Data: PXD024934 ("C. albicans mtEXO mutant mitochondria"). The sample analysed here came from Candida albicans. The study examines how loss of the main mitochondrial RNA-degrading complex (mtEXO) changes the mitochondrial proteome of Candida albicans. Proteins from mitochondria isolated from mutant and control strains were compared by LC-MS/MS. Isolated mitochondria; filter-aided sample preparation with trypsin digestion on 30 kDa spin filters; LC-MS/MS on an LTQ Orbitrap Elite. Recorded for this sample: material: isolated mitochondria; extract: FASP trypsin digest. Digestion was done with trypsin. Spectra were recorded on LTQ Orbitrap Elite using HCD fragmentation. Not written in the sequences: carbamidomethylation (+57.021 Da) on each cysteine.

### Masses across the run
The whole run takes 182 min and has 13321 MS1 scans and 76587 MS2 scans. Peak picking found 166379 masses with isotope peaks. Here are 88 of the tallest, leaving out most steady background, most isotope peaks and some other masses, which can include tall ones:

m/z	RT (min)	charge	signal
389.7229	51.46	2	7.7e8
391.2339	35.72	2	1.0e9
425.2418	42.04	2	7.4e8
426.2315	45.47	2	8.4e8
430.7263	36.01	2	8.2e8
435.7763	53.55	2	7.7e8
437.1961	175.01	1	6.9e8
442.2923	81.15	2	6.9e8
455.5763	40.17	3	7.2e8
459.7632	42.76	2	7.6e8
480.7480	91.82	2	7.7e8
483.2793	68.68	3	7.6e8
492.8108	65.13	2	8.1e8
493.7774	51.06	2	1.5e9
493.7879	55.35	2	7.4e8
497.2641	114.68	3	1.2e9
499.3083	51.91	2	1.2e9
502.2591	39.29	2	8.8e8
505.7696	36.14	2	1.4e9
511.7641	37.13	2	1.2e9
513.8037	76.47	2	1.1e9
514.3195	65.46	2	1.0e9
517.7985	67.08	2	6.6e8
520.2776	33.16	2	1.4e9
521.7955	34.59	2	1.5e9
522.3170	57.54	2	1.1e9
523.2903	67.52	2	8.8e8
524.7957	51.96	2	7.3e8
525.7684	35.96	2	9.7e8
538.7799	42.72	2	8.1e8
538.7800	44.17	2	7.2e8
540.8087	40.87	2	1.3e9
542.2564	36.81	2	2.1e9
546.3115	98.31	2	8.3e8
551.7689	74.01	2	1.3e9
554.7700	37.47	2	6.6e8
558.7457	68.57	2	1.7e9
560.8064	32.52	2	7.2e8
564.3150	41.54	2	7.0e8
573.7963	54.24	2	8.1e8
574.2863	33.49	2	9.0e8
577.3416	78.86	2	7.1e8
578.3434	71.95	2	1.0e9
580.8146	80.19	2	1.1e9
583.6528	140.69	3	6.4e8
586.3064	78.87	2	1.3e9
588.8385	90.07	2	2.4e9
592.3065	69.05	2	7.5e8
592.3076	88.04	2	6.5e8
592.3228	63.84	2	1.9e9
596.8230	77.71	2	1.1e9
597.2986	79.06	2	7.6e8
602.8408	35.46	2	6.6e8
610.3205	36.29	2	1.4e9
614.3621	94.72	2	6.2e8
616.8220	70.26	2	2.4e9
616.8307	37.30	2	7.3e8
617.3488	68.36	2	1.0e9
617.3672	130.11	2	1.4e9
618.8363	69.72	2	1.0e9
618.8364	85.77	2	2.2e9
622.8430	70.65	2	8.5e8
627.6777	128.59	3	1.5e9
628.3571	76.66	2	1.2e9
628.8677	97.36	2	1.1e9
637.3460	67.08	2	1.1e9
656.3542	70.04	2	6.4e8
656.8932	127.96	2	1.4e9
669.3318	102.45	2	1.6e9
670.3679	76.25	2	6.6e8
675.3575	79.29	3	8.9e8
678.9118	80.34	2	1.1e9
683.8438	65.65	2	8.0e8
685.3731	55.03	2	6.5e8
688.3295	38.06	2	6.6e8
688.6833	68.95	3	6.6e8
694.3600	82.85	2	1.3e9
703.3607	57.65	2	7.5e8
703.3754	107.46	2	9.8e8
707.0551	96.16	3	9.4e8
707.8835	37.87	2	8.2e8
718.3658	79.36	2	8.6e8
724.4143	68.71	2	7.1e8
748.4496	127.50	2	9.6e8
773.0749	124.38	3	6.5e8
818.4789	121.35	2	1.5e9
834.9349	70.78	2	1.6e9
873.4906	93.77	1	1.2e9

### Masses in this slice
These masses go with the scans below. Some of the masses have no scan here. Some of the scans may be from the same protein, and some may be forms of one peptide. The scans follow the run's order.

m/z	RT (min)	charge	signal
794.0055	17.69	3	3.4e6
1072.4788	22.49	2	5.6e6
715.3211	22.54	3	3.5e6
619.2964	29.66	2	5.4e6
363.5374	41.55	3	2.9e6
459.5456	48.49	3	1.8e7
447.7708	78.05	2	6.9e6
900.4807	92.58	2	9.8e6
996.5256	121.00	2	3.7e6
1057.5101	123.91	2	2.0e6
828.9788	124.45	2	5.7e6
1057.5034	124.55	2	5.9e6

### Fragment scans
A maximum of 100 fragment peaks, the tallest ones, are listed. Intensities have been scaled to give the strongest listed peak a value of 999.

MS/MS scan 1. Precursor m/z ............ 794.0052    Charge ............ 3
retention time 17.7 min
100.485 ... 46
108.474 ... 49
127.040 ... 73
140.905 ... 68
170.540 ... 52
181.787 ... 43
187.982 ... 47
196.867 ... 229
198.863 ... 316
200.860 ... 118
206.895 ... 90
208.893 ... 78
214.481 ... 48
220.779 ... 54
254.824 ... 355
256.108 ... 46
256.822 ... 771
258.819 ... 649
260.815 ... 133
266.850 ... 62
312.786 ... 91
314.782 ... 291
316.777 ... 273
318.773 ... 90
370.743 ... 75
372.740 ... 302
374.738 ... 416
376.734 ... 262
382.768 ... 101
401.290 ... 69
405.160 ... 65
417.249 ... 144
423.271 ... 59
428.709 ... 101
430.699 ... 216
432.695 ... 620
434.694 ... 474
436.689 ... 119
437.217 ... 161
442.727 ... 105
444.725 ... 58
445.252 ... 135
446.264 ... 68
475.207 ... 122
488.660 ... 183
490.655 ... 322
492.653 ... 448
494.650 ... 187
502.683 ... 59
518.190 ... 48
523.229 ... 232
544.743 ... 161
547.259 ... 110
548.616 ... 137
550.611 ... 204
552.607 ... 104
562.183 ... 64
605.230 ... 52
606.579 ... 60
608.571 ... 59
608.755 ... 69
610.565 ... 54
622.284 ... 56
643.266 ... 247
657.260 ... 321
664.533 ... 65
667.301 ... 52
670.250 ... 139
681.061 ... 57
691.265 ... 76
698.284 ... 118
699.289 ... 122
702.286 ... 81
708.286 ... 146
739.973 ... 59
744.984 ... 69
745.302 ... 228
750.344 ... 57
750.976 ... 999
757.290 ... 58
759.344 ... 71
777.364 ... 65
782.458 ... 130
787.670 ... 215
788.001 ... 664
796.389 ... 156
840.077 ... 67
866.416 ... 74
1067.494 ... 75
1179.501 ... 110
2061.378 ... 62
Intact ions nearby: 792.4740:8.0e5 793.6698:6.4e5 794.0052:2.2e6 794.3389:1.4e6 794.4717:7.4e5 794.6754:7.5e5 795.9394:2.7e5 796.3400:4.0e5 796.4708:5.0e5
Putative IDs: unknown

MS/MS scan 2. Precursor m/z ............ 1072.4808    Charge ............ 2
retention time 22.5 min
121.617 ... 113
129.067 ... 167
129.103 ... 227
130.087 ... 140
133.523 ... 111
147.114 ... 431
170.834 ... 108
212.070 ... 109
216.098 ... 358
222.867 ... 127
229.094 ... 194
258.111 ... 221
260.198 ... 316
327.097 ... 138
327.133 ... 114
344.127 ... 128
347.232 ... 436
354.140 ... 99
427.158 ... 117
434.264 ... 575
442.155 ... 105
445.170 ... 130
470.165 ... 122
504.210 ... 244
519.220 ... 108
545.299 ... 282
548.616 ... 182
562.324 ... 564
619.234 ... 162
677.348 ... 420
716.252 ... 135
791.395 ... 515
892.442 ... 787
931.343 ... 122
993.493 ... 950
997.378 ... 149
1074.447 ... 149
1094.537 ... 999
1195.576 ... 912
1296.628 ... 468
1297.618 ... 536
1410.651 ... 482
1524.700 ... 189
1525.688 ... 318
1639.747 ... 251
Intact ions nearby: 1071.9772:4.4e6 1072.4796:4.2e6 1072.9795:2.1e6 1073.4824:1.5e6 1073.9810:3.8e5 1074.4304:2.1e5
Putative IDs:
#1 SSTNNDNNTTTTTNDQSSIK as its M+1 isotope - 0.99
Source protein: Mitochondrial import inner membrane translocase subunit TIM23 (TIM23, Q59YG5)
Fragment matches:
mz,ion
147.114,y1
260.198,y2
347.232,y3
434.264,y4
562.324,y5
677.348,y6
791.395,y7
892.442,y8
993.493,y9
1094.537,y10
1195.576,y11
1296.628,y12
1410.651,y13
1524.700,y14
1639.747,y15
504.210,b5
619.234,b6
129.103,y1-H2O
130.087,y1-NH3
545.299,y5-NH3
258.111,b3-H2O
716.252,b7-NH3
931.343,b9-NH3
216.098,internal TN
229.094,internal NN
445.170,internal TNND

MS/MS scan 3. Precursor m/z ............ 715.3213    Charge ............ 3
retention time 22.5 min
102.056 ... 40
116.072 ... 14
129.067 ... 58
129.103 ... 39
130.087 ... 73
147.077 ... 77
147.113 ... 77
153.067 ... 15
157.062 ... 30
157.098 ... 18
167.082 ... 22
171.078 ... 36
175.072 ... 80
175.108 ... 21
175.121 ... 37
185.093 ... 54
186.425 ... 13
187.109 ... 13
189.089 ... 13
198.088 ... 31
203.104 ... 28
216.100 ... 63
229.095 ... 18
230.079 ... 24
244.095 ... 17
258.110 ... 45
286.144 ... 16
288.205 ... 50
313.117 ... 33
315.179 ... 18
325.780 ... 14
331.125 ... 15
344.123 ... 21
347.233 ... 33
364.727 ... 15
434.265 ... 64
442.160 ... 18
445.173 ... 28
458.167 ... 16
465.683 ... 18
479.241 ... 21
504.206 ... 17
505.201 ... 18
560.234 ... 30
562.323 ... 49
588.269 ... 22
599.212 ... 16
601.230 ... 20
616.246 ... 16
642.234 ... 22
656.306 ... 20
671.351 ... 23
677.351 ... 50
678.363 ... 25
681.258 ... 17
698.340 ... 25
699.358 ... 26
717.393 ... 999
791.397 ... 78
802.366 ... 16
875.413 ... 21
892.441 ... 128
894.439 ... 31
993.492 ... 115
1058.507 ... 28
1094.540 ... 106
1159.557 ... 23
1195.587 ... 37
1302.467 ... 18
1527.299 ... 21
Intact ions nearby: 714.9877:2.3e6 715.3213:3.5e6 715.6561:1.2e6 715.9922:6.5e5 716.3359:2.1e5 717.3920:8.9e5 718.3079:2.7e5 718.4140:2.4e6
Putative IDs:
#1 SSTNNDNNTTTTTNDQSSIK as its M+1 isotope - 0.95
Source protein: Mitochondrial import inner membrane translocase subunit TIM23 (TIM23, Q59YG5)
Fragment matches:
mz,ion
147.113,y1
347.233,y3
434.265,y4
562.323,y5
677.351,y6
791.397,y7
892.441,y8
993.492,y9
1094.540,y10
1195.587,y11
175.072,b2
504.206,b5
129.103,y1-H2O
130.087,y1-NH3
875.413,y8-NH3
157.062,b2-H2O
258.110,b3-H2O
601.230,b6-H2O
147.077,a2
313.117,internal TND-H2O
331.125,internal TND
344.123,internal NND
445.173,internal TNND
458.167,internal NNDN

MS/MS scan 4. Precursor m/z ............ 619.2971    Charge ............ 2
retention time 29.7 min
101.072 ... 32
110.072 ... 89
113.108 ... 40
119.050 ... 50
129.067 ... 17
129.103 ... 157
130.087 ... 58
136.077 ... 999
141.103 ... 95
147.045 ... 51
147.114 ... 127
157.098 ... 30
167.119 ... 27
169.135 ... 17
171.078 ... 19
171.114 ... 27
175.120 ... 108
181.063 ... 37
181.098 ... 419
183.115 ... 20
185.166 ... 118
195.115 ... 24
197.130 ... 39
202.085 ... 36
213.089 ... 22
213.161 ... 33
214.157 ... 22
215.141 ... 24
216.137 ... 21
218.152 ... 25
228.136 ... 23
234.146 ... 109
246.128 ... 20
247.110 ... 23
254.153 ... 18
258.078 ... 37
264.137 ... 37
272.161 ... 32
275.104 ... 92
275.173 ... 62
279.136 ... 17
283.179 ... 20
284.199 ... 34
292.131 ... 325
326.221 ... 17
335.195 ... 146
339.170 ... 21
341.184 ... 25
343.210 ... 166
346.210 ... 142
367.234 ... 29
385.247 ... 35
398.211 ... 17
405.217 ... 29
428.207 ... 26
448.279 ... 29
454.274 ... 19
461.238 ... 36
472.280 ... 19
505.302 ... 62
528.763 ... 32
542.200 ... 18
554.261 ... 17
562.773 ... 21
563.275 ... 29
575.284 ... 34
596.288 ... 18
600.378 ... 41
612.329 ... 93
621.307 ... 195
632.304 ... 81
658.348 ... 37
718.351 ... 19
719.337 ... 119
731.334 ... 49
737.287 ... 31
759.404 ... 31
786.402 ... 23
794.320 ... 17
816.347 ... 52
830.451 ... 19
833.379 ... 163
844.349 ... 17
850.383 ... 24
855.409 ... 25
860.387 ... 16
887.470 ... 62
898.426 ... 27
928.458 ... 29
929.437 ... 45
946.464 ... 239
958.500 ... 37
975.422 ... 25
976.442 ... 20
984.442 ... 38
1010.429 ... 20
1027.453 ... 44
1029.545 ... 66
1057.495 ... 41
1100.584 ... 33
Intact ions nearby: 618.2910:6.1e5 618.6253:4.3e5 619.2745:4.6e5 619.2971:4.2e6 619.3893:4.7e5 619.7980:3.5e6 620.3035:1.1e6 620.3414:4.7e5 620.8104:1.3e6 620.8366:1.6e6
Putative IDs:
#1 YQLNSGNDAGAK - 0.99
Source protein: ER membrane protein complex subunit 1 (CAALFM_C501410CA, A0A1D8PN56)
Fragment matches:
mz,ion
147.114,y1
218.152,y2
275.173,y3
346.210,y4
461.238,y5
575.284,y6
632.304,y7
719.337,y8
833.379,y9
946.464,y10
292.131,b2
405.217,b3
129.103,y1-H2O
130.087,y1-NH3
279.136,y6-H2O 2+
816.347,y9-NH3
928.458,y10-H2O
929.437,y10-NH3
1057.495,y11-NH3
528.763,y11-H2O 2+
275.104,b2-NH3
264.137,a2
129.067,internal AG
202.085,internal NS
228.136,internal LN
101.072,Imm-Q
136.077,Imm-Y

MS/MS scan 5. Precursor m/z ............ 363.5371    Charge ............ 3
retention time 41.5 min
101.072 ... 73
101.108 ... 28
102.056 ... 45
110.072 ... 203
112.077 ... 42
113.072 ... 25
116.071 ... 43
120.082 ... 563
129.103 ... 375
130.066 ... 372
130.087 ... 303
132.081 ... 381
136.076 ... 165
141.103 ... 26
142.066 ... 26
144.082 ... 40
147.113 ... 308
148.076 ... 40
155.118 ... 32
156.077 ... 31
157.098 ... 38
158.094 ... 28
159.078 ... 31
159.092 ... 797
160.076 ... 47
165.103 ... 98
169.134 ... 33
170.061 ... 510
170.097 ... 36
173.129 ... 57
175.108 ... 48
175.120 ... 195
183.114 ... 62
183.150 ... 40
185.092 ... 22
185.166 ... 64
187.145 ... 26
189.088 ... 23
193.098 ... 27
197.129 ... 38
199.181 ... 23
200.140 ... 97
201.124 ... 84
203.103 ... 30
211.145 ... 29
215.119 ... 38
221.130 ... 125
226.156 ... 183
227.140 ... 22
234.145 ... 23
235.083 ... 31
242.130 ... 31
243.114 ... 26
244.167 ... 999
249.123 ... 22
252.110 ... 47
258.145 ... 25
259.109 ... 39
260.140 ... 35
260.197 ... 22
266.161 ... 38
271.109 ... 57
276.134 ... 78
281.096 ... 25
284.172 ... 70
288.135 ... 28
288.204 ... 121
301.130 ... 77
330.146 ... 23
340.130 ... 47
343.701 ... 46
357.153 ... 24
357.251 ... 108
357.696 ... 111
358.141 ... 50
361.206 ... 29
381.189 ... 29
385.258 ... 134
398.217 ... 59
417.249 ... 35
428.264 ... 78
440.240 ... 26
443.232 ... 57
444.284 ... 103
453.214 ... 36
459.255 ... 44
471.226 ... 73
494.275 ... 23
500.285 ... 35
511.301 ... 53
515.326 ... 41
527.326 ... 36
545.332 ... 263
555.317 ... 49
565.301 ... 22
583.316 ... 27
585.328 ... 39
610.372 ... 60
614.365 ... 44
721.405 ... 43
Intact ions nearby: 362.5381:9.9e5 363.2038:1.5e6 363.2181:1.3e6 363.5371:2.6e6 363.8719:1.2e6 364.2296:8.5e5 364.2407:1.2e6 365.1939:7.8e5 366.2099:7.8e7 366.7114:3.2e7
Putative IDs:
#1 TTFQVLNHK as its M+1 isotope - 0.95
Source protein: ER membrane protein complex subunit 1 (CAALFM_C501410CA, A0A1D8PN56)
Fragment matches:
mz,ion
147.113,y1
284.172,y2
398.217,y3
511.301,y4
610.372,y5
203.103,b2
129.103,y1-H2O
130.087,y1-NH3
266.161,y2-H2O
381.189,y3-NH3
494.275,y4-NH3
721.405,y6-NH3
361.206,y6-NH3 2+
185.092,b2-H2O
175.108,a2
101.072,Imm-Q
101.108,Imm-K
110.072,Imm-H
120.082,Imm-F

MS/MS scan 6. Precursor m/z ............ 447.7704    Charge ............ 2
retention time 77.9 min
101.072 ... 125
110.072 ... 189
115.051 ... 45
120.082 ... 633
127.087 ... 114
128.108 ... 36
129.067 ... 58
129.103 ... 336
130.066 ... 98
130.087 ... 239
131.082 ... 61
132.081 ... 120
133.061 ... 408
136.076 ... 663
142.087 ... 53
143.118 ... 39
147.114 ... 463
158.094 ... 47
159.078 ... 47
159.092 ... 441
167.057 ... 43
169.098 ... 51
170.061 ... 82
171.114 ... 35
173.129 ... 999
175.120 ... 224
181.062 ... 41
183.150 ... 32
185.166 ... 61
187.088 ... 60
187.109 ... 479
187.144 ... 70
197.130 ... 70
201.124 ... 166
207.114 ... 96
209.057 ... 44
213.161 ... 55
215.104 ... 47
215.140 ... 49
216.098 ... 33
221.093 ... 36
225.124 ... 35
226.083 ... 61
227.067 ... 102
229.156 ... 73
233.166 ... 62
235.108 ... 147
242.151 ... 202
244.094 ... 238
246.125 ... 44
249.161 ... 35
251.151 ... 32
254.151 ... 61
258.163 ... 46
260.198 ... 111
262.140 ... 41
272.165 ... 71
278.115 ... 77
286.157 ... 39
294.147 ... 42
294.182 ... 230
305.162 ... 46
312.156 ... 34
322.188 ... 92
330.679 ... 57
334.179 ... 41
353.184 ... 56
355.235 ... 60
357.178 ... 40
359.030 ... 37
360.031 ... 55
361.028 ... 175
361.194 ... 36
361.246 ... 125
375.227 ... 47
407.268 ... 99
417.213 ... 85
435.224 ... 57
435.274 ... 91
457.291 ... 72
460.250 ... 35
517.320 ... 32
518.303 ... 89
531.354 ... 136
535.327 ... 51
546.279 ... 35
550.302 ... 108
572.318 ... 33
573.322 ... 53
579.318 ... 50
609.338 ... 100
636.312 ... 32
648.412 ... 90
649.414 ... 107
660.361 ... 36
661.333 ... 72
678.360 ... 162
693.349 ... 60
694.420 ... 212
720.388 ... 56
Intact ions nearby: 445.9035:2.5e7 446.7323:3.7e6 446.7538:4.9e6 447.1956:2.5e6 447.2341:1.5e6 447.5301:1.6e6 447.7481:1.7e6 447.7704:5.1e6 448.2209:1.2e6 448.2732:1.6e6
Putative IDs:
#1 SLYGITLK - 0.95
Source protein: ER membrane protein complex subunit 1 (CAALFM_C501410CA, A0A1D8PN56)
Fragment matches:
mz,ion
147.114,y1
260.198,y2
361.246,y3
531.354,y5
694.420,y6
201.124,b2
129.103,y1-H2O
130.087,y1-NH3
229.156,y4-NH3 2+
173.129,a2
334.179,internal LYG
435.224,internal YGIT
136.076,Imm-Y

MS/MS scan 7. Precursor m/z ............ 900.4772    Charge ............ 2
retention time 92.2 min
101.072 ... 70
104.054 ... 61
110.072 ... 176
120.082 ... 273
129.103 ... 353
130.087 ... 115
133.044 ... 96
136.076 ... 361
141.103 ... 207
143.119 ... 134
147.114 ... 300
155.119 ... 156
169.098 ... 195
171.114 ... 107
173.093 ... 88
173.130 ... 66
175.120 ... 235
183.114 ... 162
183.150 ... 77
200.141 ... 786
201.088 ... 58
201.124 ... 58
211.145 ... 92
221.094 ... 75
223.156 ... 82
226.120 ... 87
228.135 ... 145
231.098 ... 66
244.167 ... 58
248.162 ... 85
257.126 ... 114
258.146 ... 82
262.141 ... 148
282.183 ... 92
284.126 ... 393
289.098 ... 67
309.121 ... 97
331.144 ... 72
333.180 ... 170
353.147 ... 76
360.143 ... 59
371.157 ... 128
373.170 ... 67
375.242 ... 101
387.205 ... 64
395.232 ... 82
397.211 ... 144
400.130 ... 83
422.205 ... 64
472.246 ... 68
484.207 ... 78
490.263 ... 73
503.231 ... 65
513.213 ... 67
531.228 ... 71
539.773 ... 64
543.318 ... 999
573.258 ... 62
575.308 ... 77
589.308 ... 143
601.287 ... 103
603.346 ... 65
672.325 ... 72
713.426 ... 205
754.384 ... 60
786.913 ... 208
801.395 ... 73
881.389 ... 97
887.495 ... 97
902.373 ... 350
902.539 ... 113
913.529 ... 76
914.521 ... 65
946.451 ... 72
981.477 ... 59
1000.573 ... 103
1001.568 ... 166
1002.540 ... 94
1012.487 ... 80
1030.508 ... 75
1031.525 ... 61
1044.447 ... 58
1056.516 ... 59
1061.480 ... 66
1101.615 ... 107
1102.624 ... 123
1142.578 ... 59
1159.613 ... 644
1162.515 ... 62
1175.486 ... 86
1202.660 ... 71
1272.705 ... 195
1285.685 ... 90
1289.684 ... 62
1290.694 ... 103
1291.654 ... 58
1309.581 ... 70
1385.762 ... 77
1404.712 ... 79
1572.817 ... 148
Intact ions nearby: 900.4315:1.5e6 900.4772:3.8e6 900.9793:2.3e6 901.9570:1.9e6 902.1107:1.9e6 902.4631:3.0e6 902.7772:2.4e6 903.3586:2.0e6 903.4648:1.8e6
Putative IDs:
#1 NIPADSTTSSLGIPLADK - 0.99
Source protein: ER membrane protein complex subunit 1 (CAALFM_C501410CA, A0A1D8PN56)
Fragment matches:
mz,ion
147.114,y1
262.141,y2
333.180,y3
543.318,y5
713.426,y7
913.529,y9
1000.573,y10
1101.615,y11
1202.660,y12
1289.684,y13
1404.712,y14
1572.817,y16
786.913,y16 2+
228.135,b2
129.103,y1-H2O
130.087,y1-NH3
200.141,a2
258.146,internal SLG
282.183,internal IPA
284.126,internal PAD
371.157,internal PADS
397.211,internal IPAD
573.258,internal PADSTT
1102.624,y11 isotope

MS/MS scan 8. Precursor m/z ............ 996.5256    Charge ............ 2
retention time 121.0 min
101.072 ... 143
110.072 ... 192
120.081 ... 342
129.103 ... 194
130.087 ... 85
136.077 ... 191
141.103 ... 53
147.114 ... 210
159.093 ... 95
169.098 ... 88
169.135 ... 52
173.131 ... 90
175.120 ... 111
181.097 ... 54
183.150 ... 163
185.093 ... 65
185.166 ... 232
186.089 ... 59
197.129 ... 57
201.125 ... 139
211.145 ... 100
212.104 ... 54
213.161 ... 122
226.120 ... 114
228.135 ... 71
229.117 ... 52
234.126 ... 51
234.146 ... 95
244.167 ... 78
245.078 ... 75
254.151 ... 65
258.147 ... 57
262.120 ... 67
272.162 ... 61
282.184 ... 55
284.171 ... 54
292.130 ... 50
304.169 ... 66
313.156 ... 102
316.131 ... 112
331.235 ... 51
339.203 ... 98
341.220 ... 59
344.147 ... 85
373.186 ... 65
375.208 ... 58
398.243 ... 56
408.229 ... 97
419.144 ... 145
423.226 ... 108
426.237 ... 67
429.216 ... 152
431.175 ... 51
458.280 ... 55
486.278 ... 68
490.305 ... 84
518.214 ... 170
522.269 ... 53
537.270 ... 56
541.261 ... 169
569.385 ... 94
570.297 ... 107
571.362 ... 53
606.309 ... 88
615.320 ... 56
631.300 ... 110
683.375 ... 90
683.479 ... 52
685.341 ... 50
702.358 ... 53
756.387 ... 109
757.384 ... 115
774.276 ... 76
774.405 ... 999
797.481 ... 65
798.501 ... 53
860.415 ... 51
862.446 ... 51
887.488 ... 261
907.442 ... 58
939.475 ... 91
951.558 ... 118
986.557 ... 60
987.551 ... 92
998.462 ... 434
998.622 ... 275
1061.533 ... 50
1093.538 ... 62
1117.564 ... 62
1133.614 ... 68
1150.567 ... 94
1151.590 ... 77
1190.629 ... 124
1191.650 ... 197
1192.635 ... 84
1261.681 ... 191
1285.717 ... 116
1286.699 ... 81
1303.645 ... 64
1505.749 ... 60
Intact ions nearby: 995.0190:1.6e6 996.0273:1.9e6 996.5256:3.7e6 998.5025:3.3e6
Putative IDs:
#1 VISSDEVAGFVIPAGSLDSK as its M+1 isotope - 0.99
Source protein: ER membrane protein complex subunit 1 (CAALFM_C501410CA, A0A1D8PN56)
Fragment matches:
mz,ion
147.114,y1
234.146,y2
606.309,y6
774.405,y8
887.488,y9
986.557,y10
1133.614,y11
1190.629,y12
1261.681,y13
213.161,b2
631.300,b6
129.103,y1-H2O
130.087,y1-NH3
756.387,y8-H2O
757.384,y8-NH3
282.184,b3-H2O
185.166,a2
226.120,internal PAG
228.135,internal VAG
258.147,internal GSL
304.169,internal GFV
339.203,internal IPAG
344.147,internal DEV
375.208,internal VAGF
419.144,internal SSDE
426.237,internal PAGSL
541.261,internal PAGSLD
120.081,Imm-F

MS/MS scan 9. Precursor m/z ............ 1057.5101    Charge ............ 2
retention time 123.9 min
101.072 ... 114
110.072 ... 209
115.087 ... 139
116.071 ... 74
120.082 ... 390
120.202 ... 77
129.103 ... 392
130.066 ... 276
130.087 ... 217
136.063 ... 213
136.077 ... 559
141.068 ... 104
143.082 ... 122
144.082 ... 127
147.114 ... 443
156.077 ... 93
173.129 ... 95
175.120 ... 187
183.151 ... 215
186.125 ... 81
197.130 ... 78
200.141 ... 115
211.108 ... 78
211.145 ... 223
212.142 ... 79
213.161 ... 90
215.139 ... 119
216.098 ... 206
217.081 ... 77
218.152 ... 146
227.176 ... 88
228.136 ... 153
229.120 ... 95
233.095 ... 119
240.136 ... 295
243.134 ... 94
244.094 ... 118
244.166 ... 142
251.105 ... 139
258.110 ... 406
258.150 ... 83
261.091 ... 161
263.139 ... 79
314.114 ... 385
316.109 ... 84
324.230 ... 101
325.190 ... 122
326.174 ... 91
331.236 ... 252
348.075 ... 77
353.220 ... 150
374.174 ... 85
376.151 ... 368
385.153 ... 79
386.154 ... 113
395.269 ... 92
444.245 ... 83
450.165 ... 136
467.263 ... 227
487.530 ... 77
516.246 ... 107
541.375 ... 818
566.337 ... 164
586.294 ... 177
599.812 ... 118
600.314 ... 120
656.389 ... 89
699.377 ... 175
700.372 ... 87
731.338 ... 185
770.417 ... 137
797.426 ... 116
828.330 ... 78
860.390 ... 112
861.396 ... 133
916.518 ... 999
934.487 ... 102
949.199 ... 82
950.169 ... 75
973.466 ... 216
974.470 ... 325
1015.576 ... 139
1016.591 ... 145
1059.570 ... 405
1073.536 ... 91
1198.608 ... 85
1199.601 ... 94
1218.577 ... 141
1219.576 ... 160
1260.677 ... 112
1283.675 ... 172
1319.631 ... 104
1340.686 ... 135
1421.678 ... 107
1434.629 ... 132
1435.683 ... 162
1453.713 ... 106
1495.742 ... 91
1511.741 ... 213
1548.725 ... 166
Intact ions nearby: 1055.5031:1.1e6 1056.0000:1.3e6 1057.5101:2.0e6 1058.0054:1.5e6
Putative IDs:
#1 AADYGNDFNMVPYDPIIAK - 0.90
Source protein: ER membrane protein complex subunit 1 (CAALFM_C501410CA, A0A1D8PN56)
Fragment matches:
mz,ion
147.114,y1
218.152,y2
331.236,y3
541.375,y5
916.518,y8
1260.677,y11
143.082,b2
258.110,b3
129.103,y1-H2O
130.087,y1-NH3
200.141,y2-H2O
115.087,a2
324.230,internal PII
326.174,internal DPI
376.151,internal PYD
395.269,internal PIIA
450.165,internal DYGN
586.294,internal PYDPI
699.377,internal PYDPII
120.082,Imm-F
136.077,Imm-Y

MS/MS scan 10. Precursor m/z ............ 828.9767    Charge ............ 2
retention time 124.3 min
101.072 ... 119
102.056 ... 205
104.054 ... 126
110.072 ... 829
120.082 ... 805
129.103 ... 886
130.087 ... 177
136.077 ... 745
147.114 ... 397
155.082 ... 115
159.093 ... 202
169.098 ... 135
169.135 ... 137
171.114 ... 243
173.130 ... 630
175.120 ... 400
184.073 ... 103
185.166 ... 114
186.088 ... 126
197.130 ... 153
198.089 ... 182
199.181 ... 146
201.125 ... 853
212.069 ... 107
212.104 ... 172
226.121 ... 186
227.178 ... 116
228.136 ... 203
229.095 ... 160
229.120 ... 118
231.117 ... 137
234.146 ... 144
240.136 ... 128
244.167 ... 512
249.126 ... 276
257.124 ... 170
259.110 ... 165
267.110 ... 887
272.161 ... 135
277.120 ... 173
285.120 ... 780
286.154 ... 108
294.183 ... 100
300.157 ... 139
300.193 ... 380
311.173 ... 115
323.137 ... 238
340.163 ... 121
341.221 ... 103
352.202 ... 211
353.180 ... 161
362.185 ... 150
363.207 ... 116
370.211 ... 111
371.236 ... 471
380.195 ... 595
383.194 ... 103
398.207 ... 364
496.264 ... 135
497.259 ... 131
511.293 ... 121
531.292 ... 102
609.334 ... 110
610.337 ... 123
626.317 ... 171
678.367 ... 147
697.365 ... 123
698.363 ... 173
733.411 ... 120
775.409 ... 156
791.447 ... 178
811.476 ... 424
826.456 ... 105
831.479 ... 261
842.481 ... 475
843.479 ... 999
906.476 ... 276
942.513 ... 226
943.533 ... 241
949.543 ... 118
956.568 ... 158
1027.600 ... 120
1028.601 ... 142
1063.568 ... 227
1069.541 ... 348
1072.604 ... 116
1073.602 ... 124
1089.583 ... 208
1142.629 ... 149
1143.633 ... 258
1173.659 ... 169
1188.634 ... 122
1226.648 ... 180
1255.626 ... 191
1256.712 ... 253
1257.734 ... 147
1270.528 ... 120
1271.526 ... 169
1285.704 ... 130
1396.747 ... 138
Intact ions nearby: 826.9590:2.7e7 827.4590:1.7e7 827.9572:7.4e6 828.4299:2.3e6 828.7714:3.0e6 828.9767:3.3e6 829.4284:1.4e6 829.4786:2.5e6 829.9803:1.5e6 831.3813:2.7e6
Putative IDs:
#1 SIVALTESGSLIEIPK - 0.75
#2 anything else - 0.25
Source protein: ER membrane protein complex subunit 1 (CAALFM_C501410CA, A0A1D8PN56), if the peptide is right
Fragment matches:
mz,ion
147.114,y1
244.167,y2
1072.604,y10
201.125,b2
300.193,b3
129.103,y1-H2O
130.087,y1-NH3
173.130,a2
102.056,Imm-E
1073.602,y10 isotope

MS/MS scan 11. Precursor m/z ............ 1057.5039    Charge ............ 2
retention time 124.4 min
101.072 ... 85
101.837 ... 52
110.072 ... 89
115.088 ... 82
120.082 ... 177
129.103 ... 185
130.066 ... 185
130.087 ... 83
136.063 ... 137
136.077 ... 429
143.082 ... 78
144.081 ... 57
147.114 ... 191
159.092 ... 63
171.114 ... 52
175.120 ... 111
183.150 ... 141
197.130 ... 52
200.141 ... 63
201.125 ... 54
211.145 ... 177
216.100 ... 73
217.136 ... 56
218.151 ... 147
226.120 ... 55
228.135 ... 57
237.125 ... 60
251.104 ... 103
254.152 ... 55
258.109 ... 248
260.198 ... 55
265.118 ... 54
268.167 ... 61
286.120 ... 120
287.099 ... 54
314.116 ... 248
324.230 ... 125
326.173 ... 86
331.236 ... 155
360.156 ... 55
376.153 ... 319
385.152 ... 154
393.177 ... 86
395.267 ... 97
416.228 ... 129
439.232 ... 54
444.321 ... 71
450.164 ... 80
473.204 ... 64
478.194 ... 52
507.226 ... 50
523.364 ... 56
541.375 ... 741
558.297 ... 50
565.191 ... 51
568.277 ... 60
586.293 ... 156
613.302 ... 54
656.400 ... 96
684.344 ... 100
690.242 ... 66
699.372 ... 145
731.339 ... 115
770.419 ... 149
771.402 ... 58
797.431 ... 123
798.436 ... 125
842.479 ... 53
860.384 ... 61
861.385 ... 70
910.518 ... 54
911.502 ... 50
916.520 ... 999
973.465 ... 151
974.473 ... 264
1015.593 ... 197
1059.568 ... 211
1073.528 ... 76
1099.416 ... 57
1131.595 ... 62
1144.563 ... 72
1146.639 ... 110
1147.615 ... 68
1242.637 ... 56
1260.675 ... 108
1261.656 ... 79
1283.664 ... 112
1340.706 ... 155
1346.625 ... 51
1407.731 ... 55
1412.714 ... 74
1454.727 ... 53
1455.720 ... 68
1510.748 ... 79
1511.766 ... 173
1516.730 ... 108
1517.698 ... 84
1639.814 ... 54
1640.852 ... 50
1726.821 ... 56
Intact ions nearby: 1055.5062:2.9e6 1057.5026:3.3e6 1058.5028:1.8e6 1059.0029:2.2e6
Same precursor as scan 9. Shared peaks include that scan's b2, b3, y1, y2, y3, y5, y8 and y11.
Putative IDs:
#1 AADYGNDFNMVPYDPIIAK - 0.99
Source protein: ER membrane protein complex subunit 1 (CAALFM_C501410CA, A0A1D8PN56)
Fragment matches:
mz,ion
147.114,y1
218.151,y2
331.236,y3
444.321,y4
541.375,y5
656.400,y6
916.520,y8
1015.593,y9
1146.639,y10
1260.675,y11
1407.731,y12
143.082,b2
258.109,b3
478.194,b5
1099.416,b10
129.103,y1-H2O
130.087,y1-NH3
200.141,y2-H2O
201.125,y2-NH3
690.242,b7-NH3
115.088,a2
287.099,internal GND
324.230,internal PII
326.173,internal DPI
376.153,internal PYD
395.267,internal PIIA
450.164,internal DYGN
473.204,internal PYDP
586.293,internal PYDPI
699.372,internal PYDPII
120.082,Imm-F
136.077,Imm-Y

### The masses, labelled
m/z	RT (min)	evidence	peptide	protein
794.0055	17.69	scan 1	not assigned	-
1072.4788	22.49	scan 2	SSTNNDNNTTTTTNDQSSIK as its M+1 isotope	TIM23
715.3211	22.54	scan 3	SSTNNDNNTTTTTNDQSSIK as its M+1 isotope	TIM23
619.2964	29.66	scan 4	YQLNSGNDAGAK	ER membrane protein complex subunit 1 (A0A1D8PN56)
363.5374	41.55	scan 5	TTFQVLNHK as its M+1 isotope	ER membrane protein complex subunit 1 (A0A1D8PN56)
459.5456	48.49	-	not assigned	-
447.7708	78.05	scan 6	SLYGITLK	ER membrane protein complex subunit 1 (A0A1D8PN56)
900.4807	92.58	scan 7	NIPADSTTSSLGIPLADK	ER membrane protein complex subunit 1 (A0A1D8PN56)
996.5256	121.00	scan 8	VISSDEVAGFVIPAGSLDSK as its M+1 isotope	ER membrane protein complex subunit 1 (A0A1D8PN56)
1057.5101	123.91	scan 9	AADYGNDFNMVPYDPIIAK	ER membrane protein complex subunit 1 (A0A1D8PN56)
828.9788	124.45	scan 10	SIVALTESGSLIEIPK (uncertain)	ER membrane protein complex subunit 1 (A0A1D8PN56), if the peptide is right
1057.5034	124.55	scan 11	AADYGNDFNMVPYDPIIAK	ER membrane protein complex subunit 1 (A0A1D8PN56)

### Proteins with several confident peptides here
- Scans 4, 5, 6, 7, 8, 9 and 11: 6 peptides of ER membrane protein complex subunit 1 (CAALFM_C501410CA, A0A1D8PN56). These scans cover residues 536-555, 571-588, 707-714 and 744-783 of its 861 residues. Scan 10 may belong here too.